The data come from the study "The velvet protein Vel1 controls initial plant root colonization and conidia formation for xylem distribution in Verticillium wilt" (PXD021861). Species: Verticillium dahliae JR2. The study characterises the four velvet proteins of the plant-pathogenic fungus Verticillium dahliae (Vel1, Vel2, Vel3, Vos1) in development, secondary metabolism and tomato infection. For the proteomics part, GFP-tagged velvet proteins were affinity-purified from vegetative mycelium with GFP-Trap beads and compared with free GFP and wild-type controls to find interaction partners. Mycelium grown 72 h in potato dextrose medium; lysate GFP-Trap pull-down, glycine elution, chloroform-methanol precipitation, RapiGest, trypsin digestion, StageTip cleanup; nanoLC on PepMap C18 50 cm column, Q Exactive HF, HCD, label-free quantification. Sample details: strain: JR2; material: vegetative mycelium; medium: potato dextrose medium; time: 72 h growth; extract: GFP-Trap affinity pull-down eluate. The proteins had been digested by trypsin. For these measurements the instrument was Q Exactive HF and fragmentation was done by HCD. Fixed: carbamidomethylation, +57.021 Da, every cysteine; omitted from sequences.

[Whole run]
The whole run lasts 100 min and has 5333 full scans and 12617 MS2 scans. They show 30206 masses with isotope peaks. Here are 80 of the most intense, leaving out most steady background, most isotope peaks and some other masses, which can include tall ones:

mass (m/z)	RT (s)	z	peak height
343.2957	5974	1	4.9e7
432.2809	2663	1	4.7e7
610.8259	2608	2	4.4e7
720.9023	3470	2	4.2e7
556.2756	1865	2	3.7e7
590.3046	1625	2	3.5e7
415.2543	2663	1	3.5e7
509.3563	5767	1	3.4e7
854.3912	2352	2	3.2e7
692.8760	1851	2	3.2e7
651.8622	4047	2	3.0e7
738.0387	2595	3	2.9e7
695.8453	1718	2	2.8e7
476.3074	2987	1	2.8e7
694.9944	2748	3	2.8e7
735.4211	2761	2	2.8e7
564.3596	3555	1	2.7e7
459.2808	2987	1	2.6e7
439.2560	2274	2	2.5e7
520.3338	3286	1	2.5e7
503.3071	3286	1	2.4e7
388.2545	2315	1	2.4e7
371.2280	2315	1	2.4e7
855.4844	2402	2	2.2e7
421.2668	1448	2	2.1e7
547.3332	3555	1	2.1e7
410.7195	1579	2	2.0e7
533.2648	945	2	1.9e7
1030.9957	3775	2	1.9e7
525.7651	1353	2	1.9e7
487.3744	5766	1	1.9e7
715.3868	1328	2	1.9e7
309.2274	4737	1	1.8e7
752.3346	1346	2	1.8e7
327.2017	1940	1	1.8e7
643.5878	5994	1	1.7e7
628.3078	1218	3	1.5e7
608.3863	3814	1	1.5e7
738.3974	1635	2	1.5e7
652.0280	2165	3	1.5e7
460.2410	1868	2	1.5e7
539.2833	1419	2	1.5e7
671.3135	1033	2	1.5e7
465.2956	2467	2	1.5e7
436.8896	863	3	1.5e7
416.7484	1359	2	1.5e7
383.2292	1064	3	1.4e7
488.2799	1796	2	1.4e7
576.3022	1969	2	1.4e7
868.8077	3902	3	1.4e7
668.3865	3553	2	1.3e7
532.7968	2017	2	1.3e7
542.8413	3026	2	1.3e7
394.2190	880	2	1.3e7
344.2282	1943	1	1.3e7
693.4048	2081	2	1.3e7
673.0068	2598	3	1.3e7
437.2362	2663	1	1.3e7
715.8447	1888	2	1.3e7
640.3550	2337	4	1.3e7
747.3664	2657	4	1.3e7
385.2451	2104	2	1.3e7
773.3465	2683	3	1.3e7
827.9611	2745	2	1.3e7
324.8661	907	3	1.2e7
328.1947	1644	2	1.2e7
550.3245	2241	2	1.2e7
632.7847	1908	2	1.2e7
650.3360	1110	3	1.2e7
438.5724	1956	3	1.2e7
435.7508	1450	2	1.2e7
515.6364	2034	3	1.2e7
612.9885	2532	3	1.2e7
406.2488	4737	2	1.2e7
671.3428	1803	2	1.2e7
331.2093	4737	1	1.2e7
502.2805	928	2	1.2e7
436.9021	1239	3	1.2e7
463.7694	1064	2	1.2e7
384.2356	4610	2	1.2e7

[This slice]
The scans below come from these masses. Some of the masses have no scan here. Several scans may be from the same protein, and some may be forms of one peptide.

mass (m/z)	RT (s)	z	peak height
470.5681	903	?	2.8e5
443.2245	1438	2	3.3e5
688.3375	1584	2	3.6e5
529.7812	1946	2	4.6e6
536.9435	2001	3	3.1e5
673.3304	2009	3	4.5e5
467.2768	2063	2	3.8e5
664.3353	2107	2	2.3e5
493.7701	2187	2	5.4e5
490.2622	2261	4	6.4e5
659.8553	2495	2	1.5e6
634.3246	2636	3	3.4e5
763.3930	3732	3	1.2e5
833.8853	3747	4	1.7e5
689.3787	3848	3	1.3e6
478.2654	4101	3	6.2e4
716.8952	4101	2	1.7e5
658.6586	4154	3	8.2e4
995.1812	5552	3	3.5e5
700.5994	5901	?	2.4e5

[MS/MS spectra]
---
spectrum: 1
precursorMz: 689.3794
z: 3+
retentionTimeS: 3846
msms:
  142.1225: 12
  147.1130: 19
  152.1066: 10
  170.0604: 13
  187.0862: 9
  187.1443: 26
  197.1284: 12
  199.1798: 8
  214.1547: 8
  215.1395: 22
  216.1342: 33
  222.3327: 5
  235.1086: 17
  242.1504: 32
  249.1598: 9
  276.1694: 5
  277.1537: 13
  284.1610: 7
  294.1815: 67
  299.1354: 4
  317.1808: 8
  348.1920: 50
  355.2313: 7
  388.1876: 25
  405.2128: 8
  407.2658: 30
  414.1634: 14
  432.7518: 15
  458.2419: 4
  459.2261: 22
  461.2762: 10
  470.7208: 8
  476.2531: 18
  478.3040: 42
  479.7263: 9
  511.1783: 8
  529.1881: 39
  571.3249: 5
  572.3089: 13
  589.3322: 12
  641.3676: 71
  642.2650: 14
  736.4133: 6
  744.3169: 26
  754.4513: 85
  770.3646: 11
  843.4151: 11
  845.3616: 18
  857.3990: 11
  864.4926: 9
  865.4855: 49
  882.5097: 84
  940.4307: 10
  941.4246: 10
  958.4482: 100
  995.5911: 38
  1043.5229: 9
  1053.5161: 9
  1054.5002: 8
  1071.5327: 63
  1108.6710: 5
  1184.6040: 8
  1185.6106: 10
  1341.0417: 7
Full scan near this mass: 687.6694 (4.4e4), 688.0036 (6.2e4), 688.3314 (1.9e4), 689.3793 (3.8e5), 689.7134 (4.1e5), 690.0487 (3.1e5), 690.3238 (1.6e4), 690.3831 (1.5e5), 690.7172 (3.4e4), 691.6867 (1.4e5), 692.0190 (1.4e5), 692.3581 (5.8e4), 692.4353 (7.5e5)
Ranked matches:
- LTSKPSNDDLLQLYALFK (very high)
From: ACB domain-containing protein (BJF96_g2366, A0A2J8D346)
Assignments:
- 147.1130: y1
- 187.1443: a2
- 197.1284: b2-H2O
- 214.1547: int. LQ-CO
- 215.1395: b2
- 216.1342: int. SK
- 235.1086: int. YA
- 242.1504: int. LQ
- 276.1694: y2-H2O
- 277.1537: y2-NH3
- 284.1610: b3-H2O
- 294.1815: y2
- 299.1354: int. PSN
- 317.1808: int. TSK
- 348.1920: int. LYA
- 355.2313: int. LLQ
- 405.2128: int. QLY
- 407.2658: y3
- 414.1634: int. PSND
- 461.2762: y4-NH3
- 470.7208: b9-H2O 2+
- 476.2531: int. QLYA
- 478.3040: y4
- 479.7263: b9 2+
- 529.1881: int. PSNDD
- 641.3676: y5
- 754.4513: y6
- 843.4151: b8
- 865.4855: y7-NH3
- 882.5097: y7
- 940.4307: b9-H2O
- 941.4246: b9-NH3
- 958.4482: b9
- 995.5911: y8
- 1053.5161: b10-H2O
- 1054.5002: b10-NH3
- 1071.5327: b10
- 1108.6710: y9

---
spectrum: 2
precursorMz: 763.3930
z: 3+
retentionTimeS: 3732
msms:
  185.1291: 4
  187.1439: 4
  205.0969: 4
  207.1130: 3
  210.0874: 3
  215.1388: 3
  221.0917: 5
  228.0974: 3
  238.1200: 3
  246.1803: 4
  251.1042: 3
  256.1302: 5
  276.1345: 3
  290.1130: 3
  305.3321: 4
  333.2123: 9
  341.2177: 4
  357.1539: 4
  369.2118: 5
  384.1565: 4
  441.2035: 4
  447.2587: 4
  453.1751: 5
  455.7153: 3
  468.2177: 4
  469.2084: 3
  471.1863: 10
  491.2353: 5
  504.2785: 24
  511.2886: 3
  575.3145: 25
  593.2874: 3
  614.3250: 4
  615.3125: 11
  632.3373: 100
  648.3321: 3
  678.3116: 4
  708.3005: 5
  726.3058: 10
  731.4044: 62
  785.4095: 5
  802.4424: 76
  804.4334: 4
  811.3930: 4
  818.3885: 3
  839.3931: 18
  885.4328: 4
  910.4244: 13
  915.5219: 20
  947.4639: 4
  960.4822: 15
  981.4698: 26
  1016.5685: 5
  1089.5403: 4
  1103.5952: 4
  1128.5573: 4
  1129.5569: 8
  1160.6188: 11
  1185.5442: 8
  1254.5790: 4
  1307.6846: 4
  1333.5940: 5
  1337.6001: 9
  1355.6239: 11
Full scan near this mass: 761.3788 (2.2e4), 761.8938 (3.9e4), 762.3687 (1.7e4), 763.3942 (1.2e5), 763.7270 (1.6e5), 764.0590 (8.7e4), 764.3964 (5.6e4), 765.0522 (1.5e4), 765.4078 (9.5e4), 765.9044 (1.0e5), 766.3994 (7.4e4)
Ranked matches:
- YGYSPSAIAAFGSTIAVGAGNSVK (very high)
From: Anaphase-promoting complex subunit 4 WD40 domain-containing protein (BJF96_g1531, A0AA44WPJ1)
Assignments:
- 185.1291: int. AI
- 187.1439: int. TI-CO
- 205.0969: int. FG
- 215.1388: int. TI
- 221.0917: b2
- 238.1200: int. PSA-H2O
- 246.1803: y2
- 251.1042: int. YS
- 256.1302: int. PSA
- 276.1345: int. AFG
- 333.2123: y3
- 341.2177: int. IAVG
- 369.2118: int. PSAI
- 384.1565: b3
- 447.2587: y4
- 453.1751: b4-H2O
- 471.1863: b4
- 504.2785: y5
- 511.2886: int. PSAIAA
- 575.3145: y6
- 614.3250: y7-H2O
- 615.3125: y7-NH3
- 632.3373: y7
- 708.3005: b7-H2O
- 726.3058: b7
- 731.4044: y8
- 785.4095: y9-NH3
- 802.4424: y9
- 811.3930: a8
- 839.3931: b8
- 910.4244: b9
- 915.5219: y10
- 981.4698: b10
- 1016.5685: y11
- 1103.5952: y12
- 1128.5573: b11
- 1160.6188: y13
- 1185.5442: b12
- 1254.5790: b13-H2O
- 1307.6846: y14
- 1355.6239: b14-H2O

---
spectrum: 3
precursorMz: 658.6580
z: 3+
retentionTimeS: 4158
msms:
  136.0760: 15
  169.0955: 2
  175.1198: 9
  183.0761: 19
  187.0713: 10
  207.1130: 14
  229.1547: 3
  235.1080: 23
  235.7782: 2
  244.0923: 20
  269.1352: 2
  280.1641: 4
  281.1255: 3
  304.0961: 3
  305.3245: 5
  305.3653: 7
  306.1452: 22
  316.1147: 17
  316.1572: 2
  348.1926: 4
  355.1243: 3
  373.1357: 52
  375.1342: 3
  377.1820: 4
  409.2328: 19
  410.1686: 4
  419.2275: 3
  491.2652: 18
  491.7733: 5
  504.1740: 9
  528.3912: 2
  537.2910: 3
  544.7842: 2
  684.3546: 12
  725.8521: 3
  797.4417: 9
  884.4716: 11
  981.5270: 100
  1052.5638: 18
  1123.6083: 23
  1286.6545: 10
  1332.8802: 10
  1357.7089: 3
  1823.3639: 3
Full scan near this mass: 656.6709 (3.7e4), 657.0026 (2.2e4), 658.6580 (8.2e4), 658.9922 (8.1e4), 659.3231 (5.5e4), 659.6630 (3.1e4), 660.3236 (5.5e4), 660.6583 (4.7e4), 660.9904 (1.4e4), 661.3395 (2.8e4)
Ranked matches:
- (+42.01)-SADGMLAYAAPSLFQPHR (very high)
From: HpcH/HpaI aldolase/citrate lyase domain-containing protein (BJF96_g15, A0A2J8CHM9)
Assignments:
- 136.0760: immonium Y
- 169.0955: int. AP
- 175.1198: y1
- 183.0761: b2-H2O
- 187.0713: int. AD
- 207.1130: int. AY-CO
- 235.1080: int. AY
- 244.0923: int. ADG
- 304.0961: int. DGM
- 306.1452: int. AYA
- 316.1147: b3
- 348.1926: int. LAY
- 355.1243: b4-H2O
- 373.1357: b4
- 375.1342: int. ADGM
- 377.1820: int. AYAA
- 409.2328: y3
- 419.2275: int. LAYA
- 491.2652: y8 2+
- 504.1740: b5
- 537.2910: y4
- 684.3546: y5
- 797.4417: y6
- 884.4716: y7
- 981.5270: y8
- 1052.5638: y9
- 1123.6083: y10
- 1286.6545: y11
- 1357.7089: y12

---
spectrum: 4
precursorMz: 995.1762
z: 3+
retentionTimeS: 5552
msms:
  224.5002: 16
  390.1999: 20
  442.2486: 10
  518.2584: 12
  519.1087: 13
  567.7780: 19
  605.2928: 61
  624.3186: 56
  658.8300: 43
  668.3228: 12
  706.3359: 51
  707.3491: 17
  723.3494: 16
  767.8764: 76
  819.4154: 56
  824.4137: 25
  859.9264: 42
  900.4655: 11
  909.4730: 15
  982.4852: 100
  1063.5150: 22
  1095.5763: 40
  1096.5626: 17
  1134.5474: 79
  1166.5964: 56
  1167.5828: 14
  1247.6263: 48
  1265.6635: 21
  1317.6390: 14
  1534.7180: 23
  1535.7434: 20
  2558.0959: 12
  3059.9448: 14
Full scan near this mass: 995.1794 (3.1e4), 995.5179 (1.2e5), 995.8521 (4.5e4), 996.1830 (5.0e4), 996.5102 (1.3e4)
Ranked matches:
- IPAFLGEDGYALSEAIAVAIYITSQNEK (high)
From: Elongation factor 1-gamma (BJF96_g5925, A0A2J8CL00)
Assignments:
- 390.1999: y3
- 518.2584: y4
- 605.2928: y5
- 706.3359: y6
- 819.4154: y7
- 982.4852: y8
- 1063.5150: b10
- 1095.5763: y9
- 1134.5474: b11
- 1166.5964: y10
- 1247.6263: b12
- 1265.6635: y11
- 1534.7180: b15

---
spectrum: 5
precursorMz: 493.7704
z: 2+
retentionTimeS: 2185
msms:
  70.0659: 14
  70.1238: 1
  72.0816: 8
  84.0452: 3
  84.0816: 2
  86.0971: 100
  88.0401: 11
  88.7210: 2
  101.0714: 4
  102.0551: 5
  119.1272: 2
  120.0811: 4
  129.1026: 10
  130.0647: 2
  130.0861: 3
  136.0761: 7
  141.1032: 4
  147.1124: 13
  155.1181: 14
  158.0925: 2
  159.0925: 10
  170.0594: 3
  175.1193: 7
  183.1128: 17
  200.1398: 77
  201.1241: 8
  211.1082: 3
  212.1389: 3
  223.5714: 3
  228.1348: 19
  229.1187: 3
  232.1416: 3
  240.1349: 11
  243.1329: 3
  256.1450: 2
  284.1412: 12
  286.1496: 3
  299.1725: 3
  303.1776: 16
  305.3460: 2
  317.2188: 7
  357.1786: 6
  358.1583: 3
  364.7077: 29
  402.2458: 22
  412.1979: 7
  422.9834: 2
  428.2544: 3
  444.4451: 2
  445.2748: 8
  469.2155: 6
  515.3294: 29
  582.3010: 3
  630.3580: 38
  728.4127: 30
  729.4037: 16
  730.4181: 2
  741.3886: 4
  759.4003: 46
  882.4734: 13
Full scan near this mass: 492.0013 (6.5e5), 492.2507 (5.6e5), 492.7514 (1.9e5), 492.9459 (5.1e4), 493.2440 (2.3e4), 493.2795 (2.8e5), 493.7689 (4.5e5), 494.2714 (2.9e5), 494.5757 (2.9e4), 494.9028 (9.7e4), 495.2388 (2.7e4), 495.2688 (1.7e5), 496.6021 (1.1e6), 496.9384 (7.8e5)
Ranked matches:
- NLEDLVAGR (very high)
From: D-lactate dehydrogenase (BJF96_g6361, A0A2J8BZY0)
Assignments:
- 72.0816: immonium V
- 84.0452: immonium E-H2O
- 86.0971: immonium L/I
- 88.0401: immonium D
- 102.0551: immonium E
- 158.0925: y1-NH3
- 175.1193: y1
- 200.1398: a2
- 201.1241: int. DL-CO
- 211.1082: b2-NH3
- 228.1348: b2
- 229.1187: int. DL
- 232.1416: y2
- 243.1329: int. LE
- 286.1496: y3-NH3
- 303.1776: y3
- 357.1786: b3
- 358.1583: int. LED
- 402.2458: y4
- 515.3294: y5
- 630.3580: y6
- 741.3886: y7-H2O
- 759.4003: y7

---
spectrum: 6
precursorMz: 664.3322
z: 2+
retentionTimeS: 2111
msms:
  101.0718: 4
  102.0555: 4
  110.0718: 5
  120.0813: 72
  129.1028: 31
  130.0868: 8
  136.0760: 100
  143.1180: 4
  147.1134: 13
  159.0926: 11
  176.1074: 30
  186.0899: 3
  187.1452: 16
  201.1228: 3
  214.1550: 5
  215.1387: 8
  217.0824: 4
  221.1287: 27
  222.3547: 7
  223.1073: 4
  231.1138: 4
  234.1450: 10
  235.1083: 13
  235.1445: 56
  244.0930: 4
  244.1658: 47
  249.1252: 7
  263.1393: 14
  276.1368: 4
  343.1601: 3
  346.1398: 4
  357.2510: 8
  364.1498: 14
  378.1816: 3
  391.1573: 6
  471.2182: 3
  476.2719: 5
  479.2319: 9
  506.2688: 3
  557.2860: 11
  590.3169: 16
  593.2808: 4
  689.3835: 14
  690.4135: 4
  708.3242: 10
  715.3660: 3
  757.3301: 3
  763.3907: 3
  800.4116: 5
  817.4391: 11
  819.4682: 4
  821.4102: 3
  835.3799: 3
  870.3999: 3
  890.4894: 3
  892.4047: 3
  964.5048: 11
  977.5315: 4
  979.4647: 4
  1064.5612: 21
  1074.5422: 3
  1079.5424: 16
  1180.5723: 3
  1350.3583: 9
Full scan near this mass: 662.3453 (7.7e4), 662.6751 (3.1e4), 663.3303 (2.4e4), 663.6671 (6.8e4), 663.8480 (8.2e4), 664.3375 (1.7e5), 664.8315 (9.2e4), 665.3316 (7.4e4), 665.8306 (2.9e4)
Ranked matches:
- FTDFQVNEISK (very high)
From: TRUD domain-containing protein (BJF96_g8940, A0A2J8CZ62)
Assignments:
- 101.0718: immonium Q
- 102.0555: immonium E
- 120.0813: immonium F
- 129.1028: y1-H2O
- 130.0868: y1-NH3
- 147.1134: y1
- 221.1287: a2
- 231.1138: b2-H2O
- 234.1450: y2
- 249.1252: b2
- 343.1601: int. VNE
- 346.1398: b3-H2O
- 364.1498: b3
- 471.2182: int. QVNE
- 476.2719: y4
- 590.3169: y5
- 689.3835: y6
- 800.4116: y7-NH3
- 817.4391: y7
- 964.5048: y8
- 1079.5424: y9
- 1180.5723: y10

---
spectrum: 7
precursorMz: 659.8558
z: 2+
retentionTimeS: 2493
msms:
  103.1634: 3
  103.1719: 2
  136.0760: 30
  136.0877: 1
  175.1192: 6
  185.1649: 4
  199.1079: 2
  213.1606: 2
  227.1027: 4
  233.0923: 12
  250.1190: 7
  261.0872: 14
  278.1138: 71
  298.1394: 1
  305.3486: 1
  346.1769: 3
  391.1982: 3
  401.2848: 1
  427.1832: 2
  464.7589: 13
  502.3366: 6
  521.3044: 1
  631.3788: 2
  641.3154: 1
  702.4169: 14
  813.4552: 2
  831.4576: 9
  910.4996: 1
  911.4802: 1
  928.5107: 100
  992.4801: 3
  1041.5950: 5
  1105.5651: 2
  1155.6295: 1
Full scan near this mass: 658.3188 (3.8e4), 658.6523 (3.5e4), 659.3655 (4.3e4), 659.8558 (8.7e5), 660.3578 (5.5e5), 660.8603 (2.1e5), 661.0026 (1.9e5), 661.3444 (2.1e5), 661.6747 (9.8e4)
Ranked matches:
- YNIPEAETIIR (very high)
From: Saccharopine dehydrogenase [NADP(+), L-glutamate-forming] (BJF96_g1439, A0A2J8FL64)
Assignments:
- 136.0760: immonium Y
- 175.1192: y1
- 199.1079: int. PE-CO
- 227.1027: int. PE
- 250.1190: a2
- 261.0872: b2-NH3
- 278.1138: b2
- 298.1394: int. PEA
- 391.1982: b3
- 401.2848: y3
- 427.1832: int. PEAE
- 464.7589: y8 2+
- 502.3366: y4
- 521.3044: y9 2+
- 631.3788: y5
- 641.3154: int. PEAETI
- 702.4169: y6
- 813.4552: y7-H2O
- 831.4576: y7
- 910.4996: y8-H2O
- 911.4802: y8-NH3
- 928.5107: y8
- 1041.5950: y9
- 1155.6295: y10

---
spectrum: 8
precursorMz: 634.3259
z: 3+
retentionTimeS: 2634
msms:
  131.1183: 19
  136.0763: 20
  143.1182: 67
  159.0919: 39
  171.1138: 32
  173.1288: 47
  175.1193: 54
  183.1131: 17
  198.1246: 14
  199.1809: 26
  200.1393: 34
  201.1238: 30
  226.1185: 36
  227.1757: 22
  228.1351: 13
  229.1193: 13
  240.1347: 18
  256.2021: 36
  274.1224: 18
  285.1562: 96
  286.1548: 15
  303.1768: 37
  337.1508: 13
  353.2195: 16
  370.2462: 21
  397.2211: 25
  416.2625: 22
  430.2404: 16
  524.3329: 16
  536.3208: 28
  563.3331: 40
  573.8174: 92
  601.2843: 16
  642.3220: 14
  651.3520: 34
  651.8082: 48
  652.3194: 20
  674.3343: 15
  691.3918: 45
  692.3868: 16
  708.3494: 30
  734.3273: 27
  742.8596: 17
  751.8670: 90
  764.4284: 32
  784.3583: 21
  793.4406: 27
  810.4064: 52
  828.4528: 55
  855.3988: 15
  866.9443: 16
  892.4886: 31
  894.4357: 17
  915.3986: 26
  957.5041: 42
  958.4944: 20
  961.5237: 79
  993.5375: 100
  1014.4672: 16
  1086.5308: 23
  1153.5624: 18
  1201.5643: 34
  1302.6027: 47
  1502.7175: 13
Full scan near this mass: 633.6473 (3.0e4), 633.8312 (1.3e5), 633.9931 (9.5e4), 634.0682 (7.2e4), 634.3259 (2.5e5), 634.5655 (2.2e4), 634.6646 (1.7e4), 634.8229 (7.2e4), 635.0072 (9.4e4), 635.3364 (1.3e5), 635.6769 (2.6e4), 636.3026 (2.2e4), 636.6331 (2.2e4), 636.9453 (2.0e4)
Ranked matches:
- LGNISLTDEEHQFLQR with an M+1 precursor (very high)
From: Nicotinate phosphoribosyltransferase (BJF96_g704, A0A2J8E2Z5)
Assignments:
- 143.1182: a2
- 171.1138: b2
- 173.1288: int. IS-CO
- 175.1193: y1
- 183.1131: int. IS-H2O
- 200.1393: int. NI-CO
- 201.1238: int. IS
- 228.1351: int. NI
- 285.1562: b3
- 286.1548: y2-NH3
- 303.1768: y2
- 416.2625: y3
- 563.3331: y4
- 601.2843: y9 2+
- 651.8082: y10 2+
- 691.3918: y5
- 708.3494: y11 2+
- 742.8596: b13 2+
- 751.8670: y12 2+
- 828.4528: y6
- 957.5041: y7
- 1086.5308: y8
- 1201.5643: y9
- 1302.6027: y10
- 1502.7175: y12

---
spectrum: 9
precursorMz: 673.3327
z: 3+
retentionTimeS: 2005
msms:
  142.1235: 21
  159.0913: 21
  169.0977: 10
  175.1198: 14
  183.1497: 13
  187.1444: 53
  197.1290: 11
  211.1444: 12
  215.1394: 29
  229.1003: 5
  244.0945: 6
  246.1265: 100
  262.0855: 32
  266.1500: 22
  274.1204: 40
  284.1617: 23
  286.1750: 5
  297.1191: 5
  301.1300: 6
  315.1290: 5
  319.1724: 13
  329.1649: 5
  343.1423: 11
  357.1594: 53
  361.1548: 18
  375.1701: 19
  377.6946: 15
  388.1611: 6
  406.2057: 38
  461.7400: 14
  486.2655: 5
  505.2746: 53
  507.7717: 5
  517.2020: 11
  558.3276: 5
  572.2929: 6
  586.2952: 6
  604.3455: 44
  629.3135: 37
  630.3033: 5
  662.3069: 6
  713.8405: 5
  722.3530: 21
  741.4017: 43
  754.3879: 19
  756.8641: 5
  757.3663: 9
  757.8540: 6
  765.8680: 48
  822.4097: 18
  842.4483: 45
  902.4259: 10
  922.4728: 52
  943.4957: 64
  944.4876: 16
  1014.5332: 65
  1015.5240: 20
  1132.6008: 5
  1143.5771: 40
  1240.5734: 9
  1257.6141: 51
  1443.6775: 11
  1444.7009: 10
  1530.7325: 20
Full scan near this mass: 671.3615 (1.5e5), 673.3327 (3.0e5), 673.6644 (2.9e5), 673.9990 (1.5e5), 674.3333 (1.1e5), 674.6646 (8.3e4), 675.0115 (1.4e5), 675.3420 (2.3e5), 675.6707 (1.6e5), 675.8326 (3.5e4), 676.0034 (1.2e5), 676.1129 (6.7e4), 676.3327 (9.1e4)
Ranked matches:
- ITCISWNEATTHVVSGSR (very high)
From: Anaphase-promoting complex subunit 4 WD40 domain-containing protein (BJF96_g1531, A0AA44WPJ1)
Assignments:
- 159.0913: immonium W
- 175.1198: y1
- 187.1444: a2
- 197.1290: b2-H2O
- 215.1394: b2
- 244.0945: int. NE
- 246.1265: int. CI-CO
- 262.0855: int. TC
- 274.1204: int. CI
- 286.1750: int. VVS
- 297.1191: int. NEA-H2O
- 301.1300: int. WN
- 315.1290: int. NEA
- 319.1724: y3
- 343.1423: int. CIS-H2O
- 357.1594: b3-H2O
- 361.1548: int. CIS
- 375.1701: b3
- 388.1611: int. SWN
- 406.2057: y4
- 505.2746: y5
- 507.7717: y10 2+
- 517.2020: int. SWNE
- 572.2929: y11 2+
- 604.3455: y6
- 629.3135: y12 2+
- 713.8405: y13-NH3 2+
- 722.3530: y13 2+
- 741.4017: y7
- 756.8641: y14-H2O 2+
- 757.3663: b13 2+
- 765.8680: y14 2+
- 822.4097: y15 2+
- 842.4483: y8
- 902.4259: y16 2+
- 943.4957: y9
- 1014.5332: y10
- 1143.5771: y11
- 1257.6141: y12
- 1530.7325: y14

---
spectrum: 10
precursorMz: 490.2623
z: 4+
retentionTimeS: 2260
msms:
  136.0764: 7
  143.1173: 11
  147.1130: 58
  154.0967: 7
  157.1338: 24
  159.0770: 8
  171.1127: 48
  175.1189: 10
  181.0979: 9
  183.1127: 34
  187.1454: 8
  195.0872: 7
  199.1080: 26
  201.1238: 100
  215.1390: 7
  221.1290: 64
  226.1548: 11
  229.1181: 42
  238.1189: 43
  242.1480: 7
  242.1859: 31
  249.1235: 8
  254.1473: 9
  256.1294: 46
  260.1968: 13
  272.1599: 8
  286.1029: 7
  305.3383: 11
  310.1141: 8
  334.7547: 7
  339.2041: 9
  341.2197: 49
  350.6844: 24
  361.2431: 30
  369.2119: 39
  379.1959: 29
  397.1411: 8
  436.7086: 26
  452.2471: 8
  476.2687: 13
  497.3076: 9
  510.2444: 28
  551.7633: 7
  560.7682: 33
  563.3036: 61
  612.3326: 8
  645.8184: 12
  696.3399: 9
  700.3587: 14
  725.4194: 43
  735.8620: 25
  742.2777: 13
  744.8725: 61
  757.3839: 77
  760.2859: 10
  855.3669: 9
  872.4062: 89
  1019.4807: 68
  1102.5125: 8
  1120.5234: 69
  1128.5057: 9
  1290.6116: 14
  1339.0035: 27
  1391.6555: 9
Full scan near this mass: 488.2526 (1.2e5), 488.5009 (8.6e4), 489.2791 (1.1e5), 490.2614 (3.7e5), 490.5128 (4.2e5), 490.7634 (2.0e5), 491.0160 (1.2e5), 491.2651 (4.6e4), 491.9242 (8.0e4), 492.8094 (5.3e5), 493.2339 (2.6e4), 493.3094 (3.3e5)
Ranked matches:
- LDLKPTGLTFDGHSDTLK (very high)
From: CS domain-containing protein (BJF96_g276, A0A2J8CMA8)
Assignments:
- 143.1173: int. GL-CO
- 147.1130: y1
- 159.0770: int. TG
- 171.1127: int. GL
- 181.0979: int. PT-H2O
- 187.1454: int. LT-CO
- 195.0872: int. GH
- 199.1080: int. PT
- 201.1238: a2
- 215.1390: int. LT
- 221.1290: int. TF-CO
- 226.1548: int. KP
- 229.1181: b2
- 238.1189: int. PTG-H2O
- 242.1859: y2-H2O
- 249.1235: int. TF
- 254.1473: int. TGL-H2O
- 256.1294: int. PTG
- 260.1968: y2
- 272.1599: int. TGL
- 310.1141: int. DGH
- 350.6844: y6 2+
- 361.2431: y3
- 369.2119: int. PTGL
- 379.1959: y7 2+
- 436.7086: y8 2+
- 476.2687: y4
- 510.2444: y9 2+
- 551.7633: y10-H2O 2+
- 560.7682: y10 2+
- 563.3036: y5
- 645.8184: y12 2+
- 696.3399: y13 2+
- 700.3587: y6
- 725.4194: b7
- 735.8620: y14-H2O 2+
- 744.8725: y14 2+
- 757.3839: y7
- 872.4062: y8
- 1019.4807: y9
- 1102.5125: y10-H2O
- 1120.5234: y10

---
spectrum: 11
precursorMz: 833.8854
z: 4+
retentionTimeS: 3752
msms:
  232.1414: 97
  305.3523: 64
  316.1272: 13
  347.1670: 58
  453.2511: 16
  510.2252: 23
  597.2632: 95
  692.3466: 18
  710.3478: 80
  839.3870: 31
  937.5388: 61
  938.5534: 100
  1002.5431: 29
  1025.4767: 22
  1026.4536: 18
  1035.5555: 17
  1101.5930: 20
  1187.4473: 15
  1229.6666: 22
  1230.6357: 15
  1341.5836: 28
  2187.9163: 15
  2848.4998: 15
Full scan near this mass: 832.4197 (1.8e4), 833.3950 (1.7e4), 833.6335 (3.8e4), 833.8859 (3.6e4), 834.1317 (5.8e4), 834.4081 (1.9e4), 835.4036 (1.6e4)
Ranked matches: no peptide assigned

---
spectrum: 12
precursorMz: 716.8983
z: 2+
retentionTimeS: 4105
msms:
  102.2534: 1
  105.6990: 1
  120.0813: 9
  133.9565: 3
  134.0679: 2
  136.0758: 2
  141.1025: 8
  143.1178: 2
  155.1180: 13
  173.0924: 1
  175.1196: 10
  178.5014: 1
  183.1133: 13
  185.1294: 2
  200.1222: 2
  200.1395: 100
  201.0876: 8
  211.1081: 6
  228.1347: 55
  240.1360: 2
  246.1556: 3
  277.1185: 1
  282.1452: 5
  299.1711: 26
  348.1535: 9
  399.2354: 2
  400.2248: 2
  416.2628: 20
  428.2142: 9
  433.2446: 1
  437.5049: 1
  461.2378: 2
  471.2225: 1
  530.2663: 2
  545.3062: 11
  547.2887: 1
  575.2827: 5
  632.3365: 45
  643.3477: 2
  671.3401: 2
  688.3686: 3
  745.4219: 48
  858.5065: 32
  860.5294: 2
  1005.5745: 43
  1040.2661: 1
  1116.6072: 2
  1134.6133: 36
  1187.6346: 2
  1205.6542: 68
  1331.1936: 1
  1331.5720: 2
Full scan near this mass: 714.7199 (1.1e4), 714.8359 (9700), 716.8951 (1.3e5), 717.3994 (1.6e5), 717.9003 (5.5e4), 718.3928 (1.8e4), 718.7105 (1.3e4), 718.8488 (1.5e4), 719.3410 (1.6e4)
Ranked matches:
- NIAEFLLSEGLAR (very high)
From: Probable endonuclease LCL3 (BJF96_g5256, A0AA45ALV3)
Assignments:
- 120.0813: immonium F
- 173.0924: int. AE-CO
- 175.1196: y1
- 185.1294: int. IA
- 200.1395: a2
- 201.0876: int. AE
- 211.1081: b2-NH3
- 228.1347: b2
- 246.1556: y2
- 277.1185: int. EF
- 282.1452: b3-NH3
- 299.1711: b3
- 348.1535: int. AEF
- 399.2354: y4-NH3
- 416.2628: y4
- 428.2142: b4
- 461.2378: int. IAEF
- 545.3062: y5
- 547.2887: a5
- 575.2827: b5
- 632.3365: y6
- 671.3401: b6-NH3
- 688.3686: b6
- 745.4219: y7
- 858.5065: y8
- 1005.5745: y9
- 1116.6072: y10-H2O
- 1134.6133: y10
- 1187.6346: b11
- 1205.6542: y11

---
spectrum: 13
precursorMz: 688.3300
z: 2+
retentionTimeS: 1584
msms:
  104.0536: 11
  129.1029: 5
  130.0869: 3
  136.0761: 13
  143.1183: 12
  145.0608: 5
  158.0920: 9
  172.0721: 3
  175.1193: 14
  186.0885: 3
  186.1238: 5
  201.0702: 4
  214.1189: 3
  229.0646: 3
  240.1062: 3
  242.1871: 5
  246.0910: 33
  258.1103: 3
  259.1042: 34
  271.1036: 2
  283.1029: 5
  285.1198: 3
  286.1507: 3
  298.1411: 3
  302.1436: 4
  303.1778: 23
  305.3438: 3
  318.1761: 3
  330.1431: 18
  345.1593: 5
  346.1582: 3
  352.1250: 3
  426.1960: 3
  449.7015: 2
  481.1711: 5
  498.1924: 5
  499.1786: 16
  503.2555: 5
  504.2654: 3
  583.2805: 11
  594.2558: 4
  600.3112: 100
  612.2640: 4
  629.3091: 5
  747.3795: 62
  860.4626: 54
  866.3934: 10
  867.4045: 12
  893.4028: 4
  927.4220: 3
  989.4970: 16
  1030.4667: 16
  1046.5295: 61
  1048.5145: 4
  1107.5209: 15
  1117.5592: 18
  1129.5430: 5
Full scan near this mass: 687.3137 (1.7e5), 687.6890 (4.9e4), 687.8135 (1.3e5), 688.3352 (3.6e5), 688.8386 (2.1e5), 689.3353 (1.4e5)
Ranked matches:
- SGNAGELFPAEQR (high)
From: Probable endonuclease LCL3 (BJF96_g5256, A0AA45ALV3)
Assignments:
- 145.0608: b2
- 158.0920: y1-NH3
- 172.0721: int. GN
- 175.1193: y1
- 186.0885: int. NA
- 258.1103: int. EQ
- 259.1042: b3
- 286.1507: y2-NH3
- 298.1411: int. PAE
- 302.1436: a4
- 303.1778: y2
- 330.1431: b4
- 426.1960: int. PAEQ
- 498.1924: b6-H2O
- 499.1786: b6-NH3
- 503.2555: y4
- 583.2805: y5-NH3
- 600.3112: y5
- 612.2640: b7-NH3
- 747.3795: y6
- 860.4626: y7
- 927.4220: b10-NH3
- 989.4970: y8
- 1046.5295: y9
- 1117.5592: y10

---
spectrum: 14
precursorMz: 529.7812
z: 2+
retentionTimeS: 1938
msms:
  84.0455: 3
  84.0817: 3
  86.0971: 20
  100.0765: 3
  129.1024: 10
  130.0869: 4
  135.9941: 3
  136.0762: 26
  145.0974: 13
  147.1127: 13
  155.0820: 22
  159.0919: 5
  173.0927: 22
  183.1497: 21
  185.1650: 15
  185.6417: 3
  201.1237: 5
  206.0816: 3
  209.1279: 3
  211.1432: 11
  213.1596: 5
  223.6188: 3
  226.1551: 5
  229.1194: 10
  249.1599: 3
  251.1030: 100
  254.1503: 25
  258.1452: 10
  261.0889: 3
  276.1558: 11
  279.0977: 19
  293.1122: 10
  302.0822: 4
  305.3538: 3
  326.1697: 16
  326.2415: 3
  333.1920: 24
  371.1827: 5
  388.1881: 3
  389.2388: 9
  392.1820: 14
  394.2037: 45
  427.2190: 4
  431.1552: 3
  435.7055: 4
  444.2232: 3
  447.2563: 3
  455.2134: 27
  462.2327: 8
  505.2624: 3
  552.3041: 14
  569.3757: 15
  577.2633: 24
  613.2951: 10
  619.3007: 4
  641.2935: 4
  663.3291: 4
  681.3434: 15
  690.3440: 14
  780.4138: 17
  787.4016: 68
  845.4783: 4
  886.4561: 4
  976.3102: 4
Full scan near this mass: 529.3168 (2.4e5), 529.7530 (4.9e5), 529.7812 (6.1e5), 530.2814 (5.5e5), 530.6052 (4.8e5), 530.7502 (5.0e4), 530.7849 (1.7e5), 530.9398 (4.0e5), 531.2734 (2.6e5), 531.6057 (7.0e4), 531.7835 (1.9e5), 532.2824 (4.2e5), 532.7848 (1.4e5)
Ranked matches:
- ATVPIDEWK (very high)
From: Elongation factor 1-gamma (BJF96_g5925, A0A2J8CL00)
Assignments:
- 84.0455: immonium E-H2O
- 84.0817: immonium K-NH3
- 86.0971: immonium L/I
- 129.1024: y1-H2O
- 130.0869: y1-NH3
- 145.0974: a2
- 147.1127: y1
- 155.0820: b2-H2O
- 159.0919: immonium W
- 173.0927: b2
- 254.1503: b3-H2O
- 326.1697: int. PID
- 333.1920: y2
- 394.2037: y6 2+
- 431.1552: int. DEW
- 444.2232: y3-H2O
- 455.2134: int. PIDE
- 462.2327: y3
- 577.2633: y4
- 641.2935: int. PIDEW
- 690.3440: y5
- 787.4016: y6
- 886.4561: y7

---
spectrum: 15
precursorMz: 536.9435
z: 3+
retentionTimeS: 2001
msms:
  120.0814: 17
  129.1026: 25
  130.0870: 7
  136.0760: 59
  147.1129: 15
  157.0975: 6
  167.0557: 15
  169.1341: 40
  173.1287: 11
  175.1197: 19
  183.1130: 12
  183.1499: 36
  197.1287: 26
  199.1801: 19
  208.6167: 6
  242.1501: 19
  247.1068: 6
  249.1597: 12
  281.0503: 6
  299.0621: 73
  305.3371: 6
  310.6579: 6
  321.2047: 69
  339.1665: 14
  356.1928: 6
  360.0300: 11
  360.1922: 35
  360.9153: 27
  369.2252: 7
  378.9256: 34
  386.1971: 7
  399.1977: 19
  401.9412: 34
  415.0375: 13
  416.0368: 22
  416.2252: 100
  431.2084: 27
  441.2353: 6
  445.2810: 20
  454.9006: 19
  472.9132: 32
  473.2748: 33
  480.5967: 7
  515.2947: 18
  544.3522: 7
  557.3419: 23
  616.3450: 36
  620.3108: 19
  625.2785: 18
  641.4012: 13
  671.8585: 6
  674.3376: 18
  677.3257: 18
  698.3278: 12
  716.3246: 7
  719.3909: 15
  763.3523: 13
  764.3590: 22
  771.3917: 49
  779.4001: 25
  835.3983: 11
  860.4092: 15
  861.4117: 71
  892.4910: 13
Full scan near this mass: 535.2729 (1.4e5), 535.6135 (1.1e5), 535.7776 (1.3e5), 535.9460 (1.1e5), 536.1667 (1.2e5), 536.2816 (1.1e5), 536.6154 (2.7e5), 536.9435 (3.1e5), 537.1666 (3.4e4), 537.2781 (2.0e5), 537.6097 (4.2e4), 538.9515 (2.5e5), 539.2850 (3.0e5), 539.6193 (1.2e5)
Ranked matches:
- QVQCTVLYTVPSGR with an M+1 precursor (very high)
From: Probable endonuclease LCL3 (BJF96_g5256, A0AA45ALV3)
Assignments:
- 136.0760: immonium Y
- 175.1197: y1
- 208.6167: y4 2+
- 339.1665: b3-NH3
- 356.1928: b3
- 399.1977: y4-NH3
- 416.2252: y4
- 515.2947: y5
- 616.3450: y6
- 698.3278: b6-H2O
- 779.4001: y7
- 892.4910: y8

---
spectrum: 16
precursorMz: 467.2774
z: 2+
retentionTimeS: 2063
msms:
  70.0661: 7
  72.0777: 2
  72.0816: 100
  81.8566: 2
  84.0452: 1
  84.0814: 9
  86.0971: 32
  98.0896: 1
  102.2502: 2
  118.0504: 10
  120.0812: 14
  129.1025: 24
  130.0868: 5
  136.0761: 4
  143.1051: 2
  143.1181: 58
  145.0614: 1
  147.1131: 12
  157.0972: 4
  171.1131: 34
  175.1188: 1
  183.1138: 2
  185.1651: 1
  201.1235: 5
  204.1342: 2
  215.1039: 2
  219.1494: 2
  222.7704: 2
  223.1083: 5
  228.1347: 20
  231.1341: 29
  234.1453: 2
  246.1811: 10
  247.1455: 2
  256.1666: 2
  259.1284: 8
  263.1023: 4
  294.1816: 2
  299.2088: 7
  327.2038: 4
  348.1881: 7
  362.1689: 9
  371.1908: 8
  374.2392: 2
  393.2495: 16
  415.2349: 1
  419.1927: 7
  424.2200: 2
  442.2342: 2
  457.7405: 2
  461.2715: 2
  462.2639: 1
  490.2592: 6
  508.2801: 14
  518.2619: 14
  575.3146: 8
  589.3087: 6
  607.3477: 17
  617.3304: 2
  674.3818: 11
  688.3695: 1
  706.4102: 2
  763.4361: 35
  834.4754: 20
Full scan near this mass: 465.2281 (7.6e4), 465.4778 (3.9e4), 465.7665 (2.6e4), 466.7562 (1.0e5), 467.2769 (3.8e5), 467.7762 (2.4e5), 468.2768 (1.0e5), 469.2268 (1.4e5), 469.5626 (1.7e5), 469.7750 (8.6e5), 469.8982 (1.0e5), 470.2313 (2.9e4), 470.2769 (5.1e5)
Ranked matches:
- VAGVVDFVK (high)
From: Probable endonuclease LCL3 (BJF96_g5256, A0AA45ALV3)
Assignments:
- 72.0816: immonium V
- 84.0814: immonium K-NH3
- 120.0812: immonium F
- 129.1025: y1-H2O
- 130.0868: y1-NH3
- 143.1181: a2
- 147.1131: y1
- 157.0972: int. GV
- 171.1131: b2
- 215.1039: int. VD
- 219.1494: int. FV-CO
- 228.1347: b3
- 246.1811: y2
- 247.1455: int. FV
- 256.1666: int. GVV
- 263.1023: int. DF
- 299.2088: a4
- 327.2038: b4
- 362.1689: int. VDF
- 371.1908: int. GVVD
- 393.2495: y3
- 508.2801: y4
- 607.3477: y5
- 688.3695: b7
- 706.4102: y6
- 763.4361: y7
- 834.4754: y8

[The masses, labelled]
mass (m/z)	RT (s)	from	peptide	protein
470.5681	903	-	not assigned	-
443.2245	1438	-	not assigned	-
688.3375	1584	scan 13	SGNAGELFPAEQR	Probable endonuclease LCL3 (A0AA45ALV3)
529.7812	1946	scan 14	ATVPIDEWK	Elongation factor 1-gamma (A0A2J8CL00)
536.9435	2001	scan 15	QVQCTVLYTVPSGR with an M+1 precursor	Probable endonuclease LCL3 (A0AA45ALV3)
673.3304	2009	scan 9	ITCISWNEATTHVVSGSR	Anaphase-promoting complex subunit 4 WD40 domain-containing protein (A0AA44WPJ1)
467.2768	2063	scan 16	VAGVVDFVK	Probable endonuclease LCL3 (A0AA45ALV3)
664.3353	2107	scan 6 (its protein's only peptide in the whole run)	FTDFQVNEISK	TRUD domain-containing protein (A0A2J8CZ62) (rests on one peptide)
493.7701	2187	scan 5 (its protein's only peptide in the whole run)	NLEDLVAGR	D-lactate dehydrogenase (A0A2J8BZY0) (rests on one peptide)
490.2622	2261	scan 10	LDLKPTGLTFDGHSDTLK	CS domain-containing protein (A0A2J8CMA8)
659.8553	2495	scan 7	YNIPEAETIIR	Saccharopine dehydrogenase [NADP(+), L-glutamate-forming] (A0A2J8FL64)
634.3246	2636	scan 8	LGNISLTDEEHQFLQR with an M+1 precursor	Nicotinate phosphoribosyltransferase (A0A2J8E2Z5)
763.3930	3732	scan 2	YGYSPSAIAAFGSTIAVGAGNSVK	Anaphase-promoting complex subunit 4 WD40 domain-containing protein (A0AA44WPJ1)
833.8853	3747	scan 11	not assigned	-
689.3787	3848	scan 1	LTSKPSNDDLLQLYALFK	ACB domain-containing protein (A0A2J8D346)
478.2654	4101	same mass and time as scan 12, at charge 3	NIAEFLLSEGLAR	Probable endonuclease LCL3 (A0AA45ALV3)
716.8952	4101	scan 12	NIAEFLLSEGLAR	Probable endonuclease LCL3 (A0AA45ALV3)
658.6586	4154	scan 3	(+42.01)-SADGMLAYAAPSLFQPHR	HpcH/HpaI aldolase/citrate lyase domain-containing protein (A0A2J8CHM9)
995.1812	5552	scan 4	IPAFLGEDGYALSEAIAVAIYITSQNEK	Elongation factor 1-gamma (A0A2J8CL00)
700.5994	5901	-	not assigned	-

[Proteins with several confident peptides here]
- Scans 2 and 9: 2 peptides of Anaphase-promoting complex subunit 4 WD40 domain-containing protein (BJF96_g1531, A0AA44WPJ1). These scans cover residues 445-468 and 538-555 of its 610 residues.
- Scans 4 and 14: 2 peptides of Elongation factor 1-gamma (BJF96_g5925, A0A2J8CL00). These scans cover residues 52-79 and 257-265 of its 407 residues.
- Scans 12, 13, 15 and 16: 4 peptides of Probable endonuclease LCL3 (BJF96_g5256, A0AA45ALV3). These scans cover residues 65-78, 263-275, 485-493 and 593-605 of its 885 residues.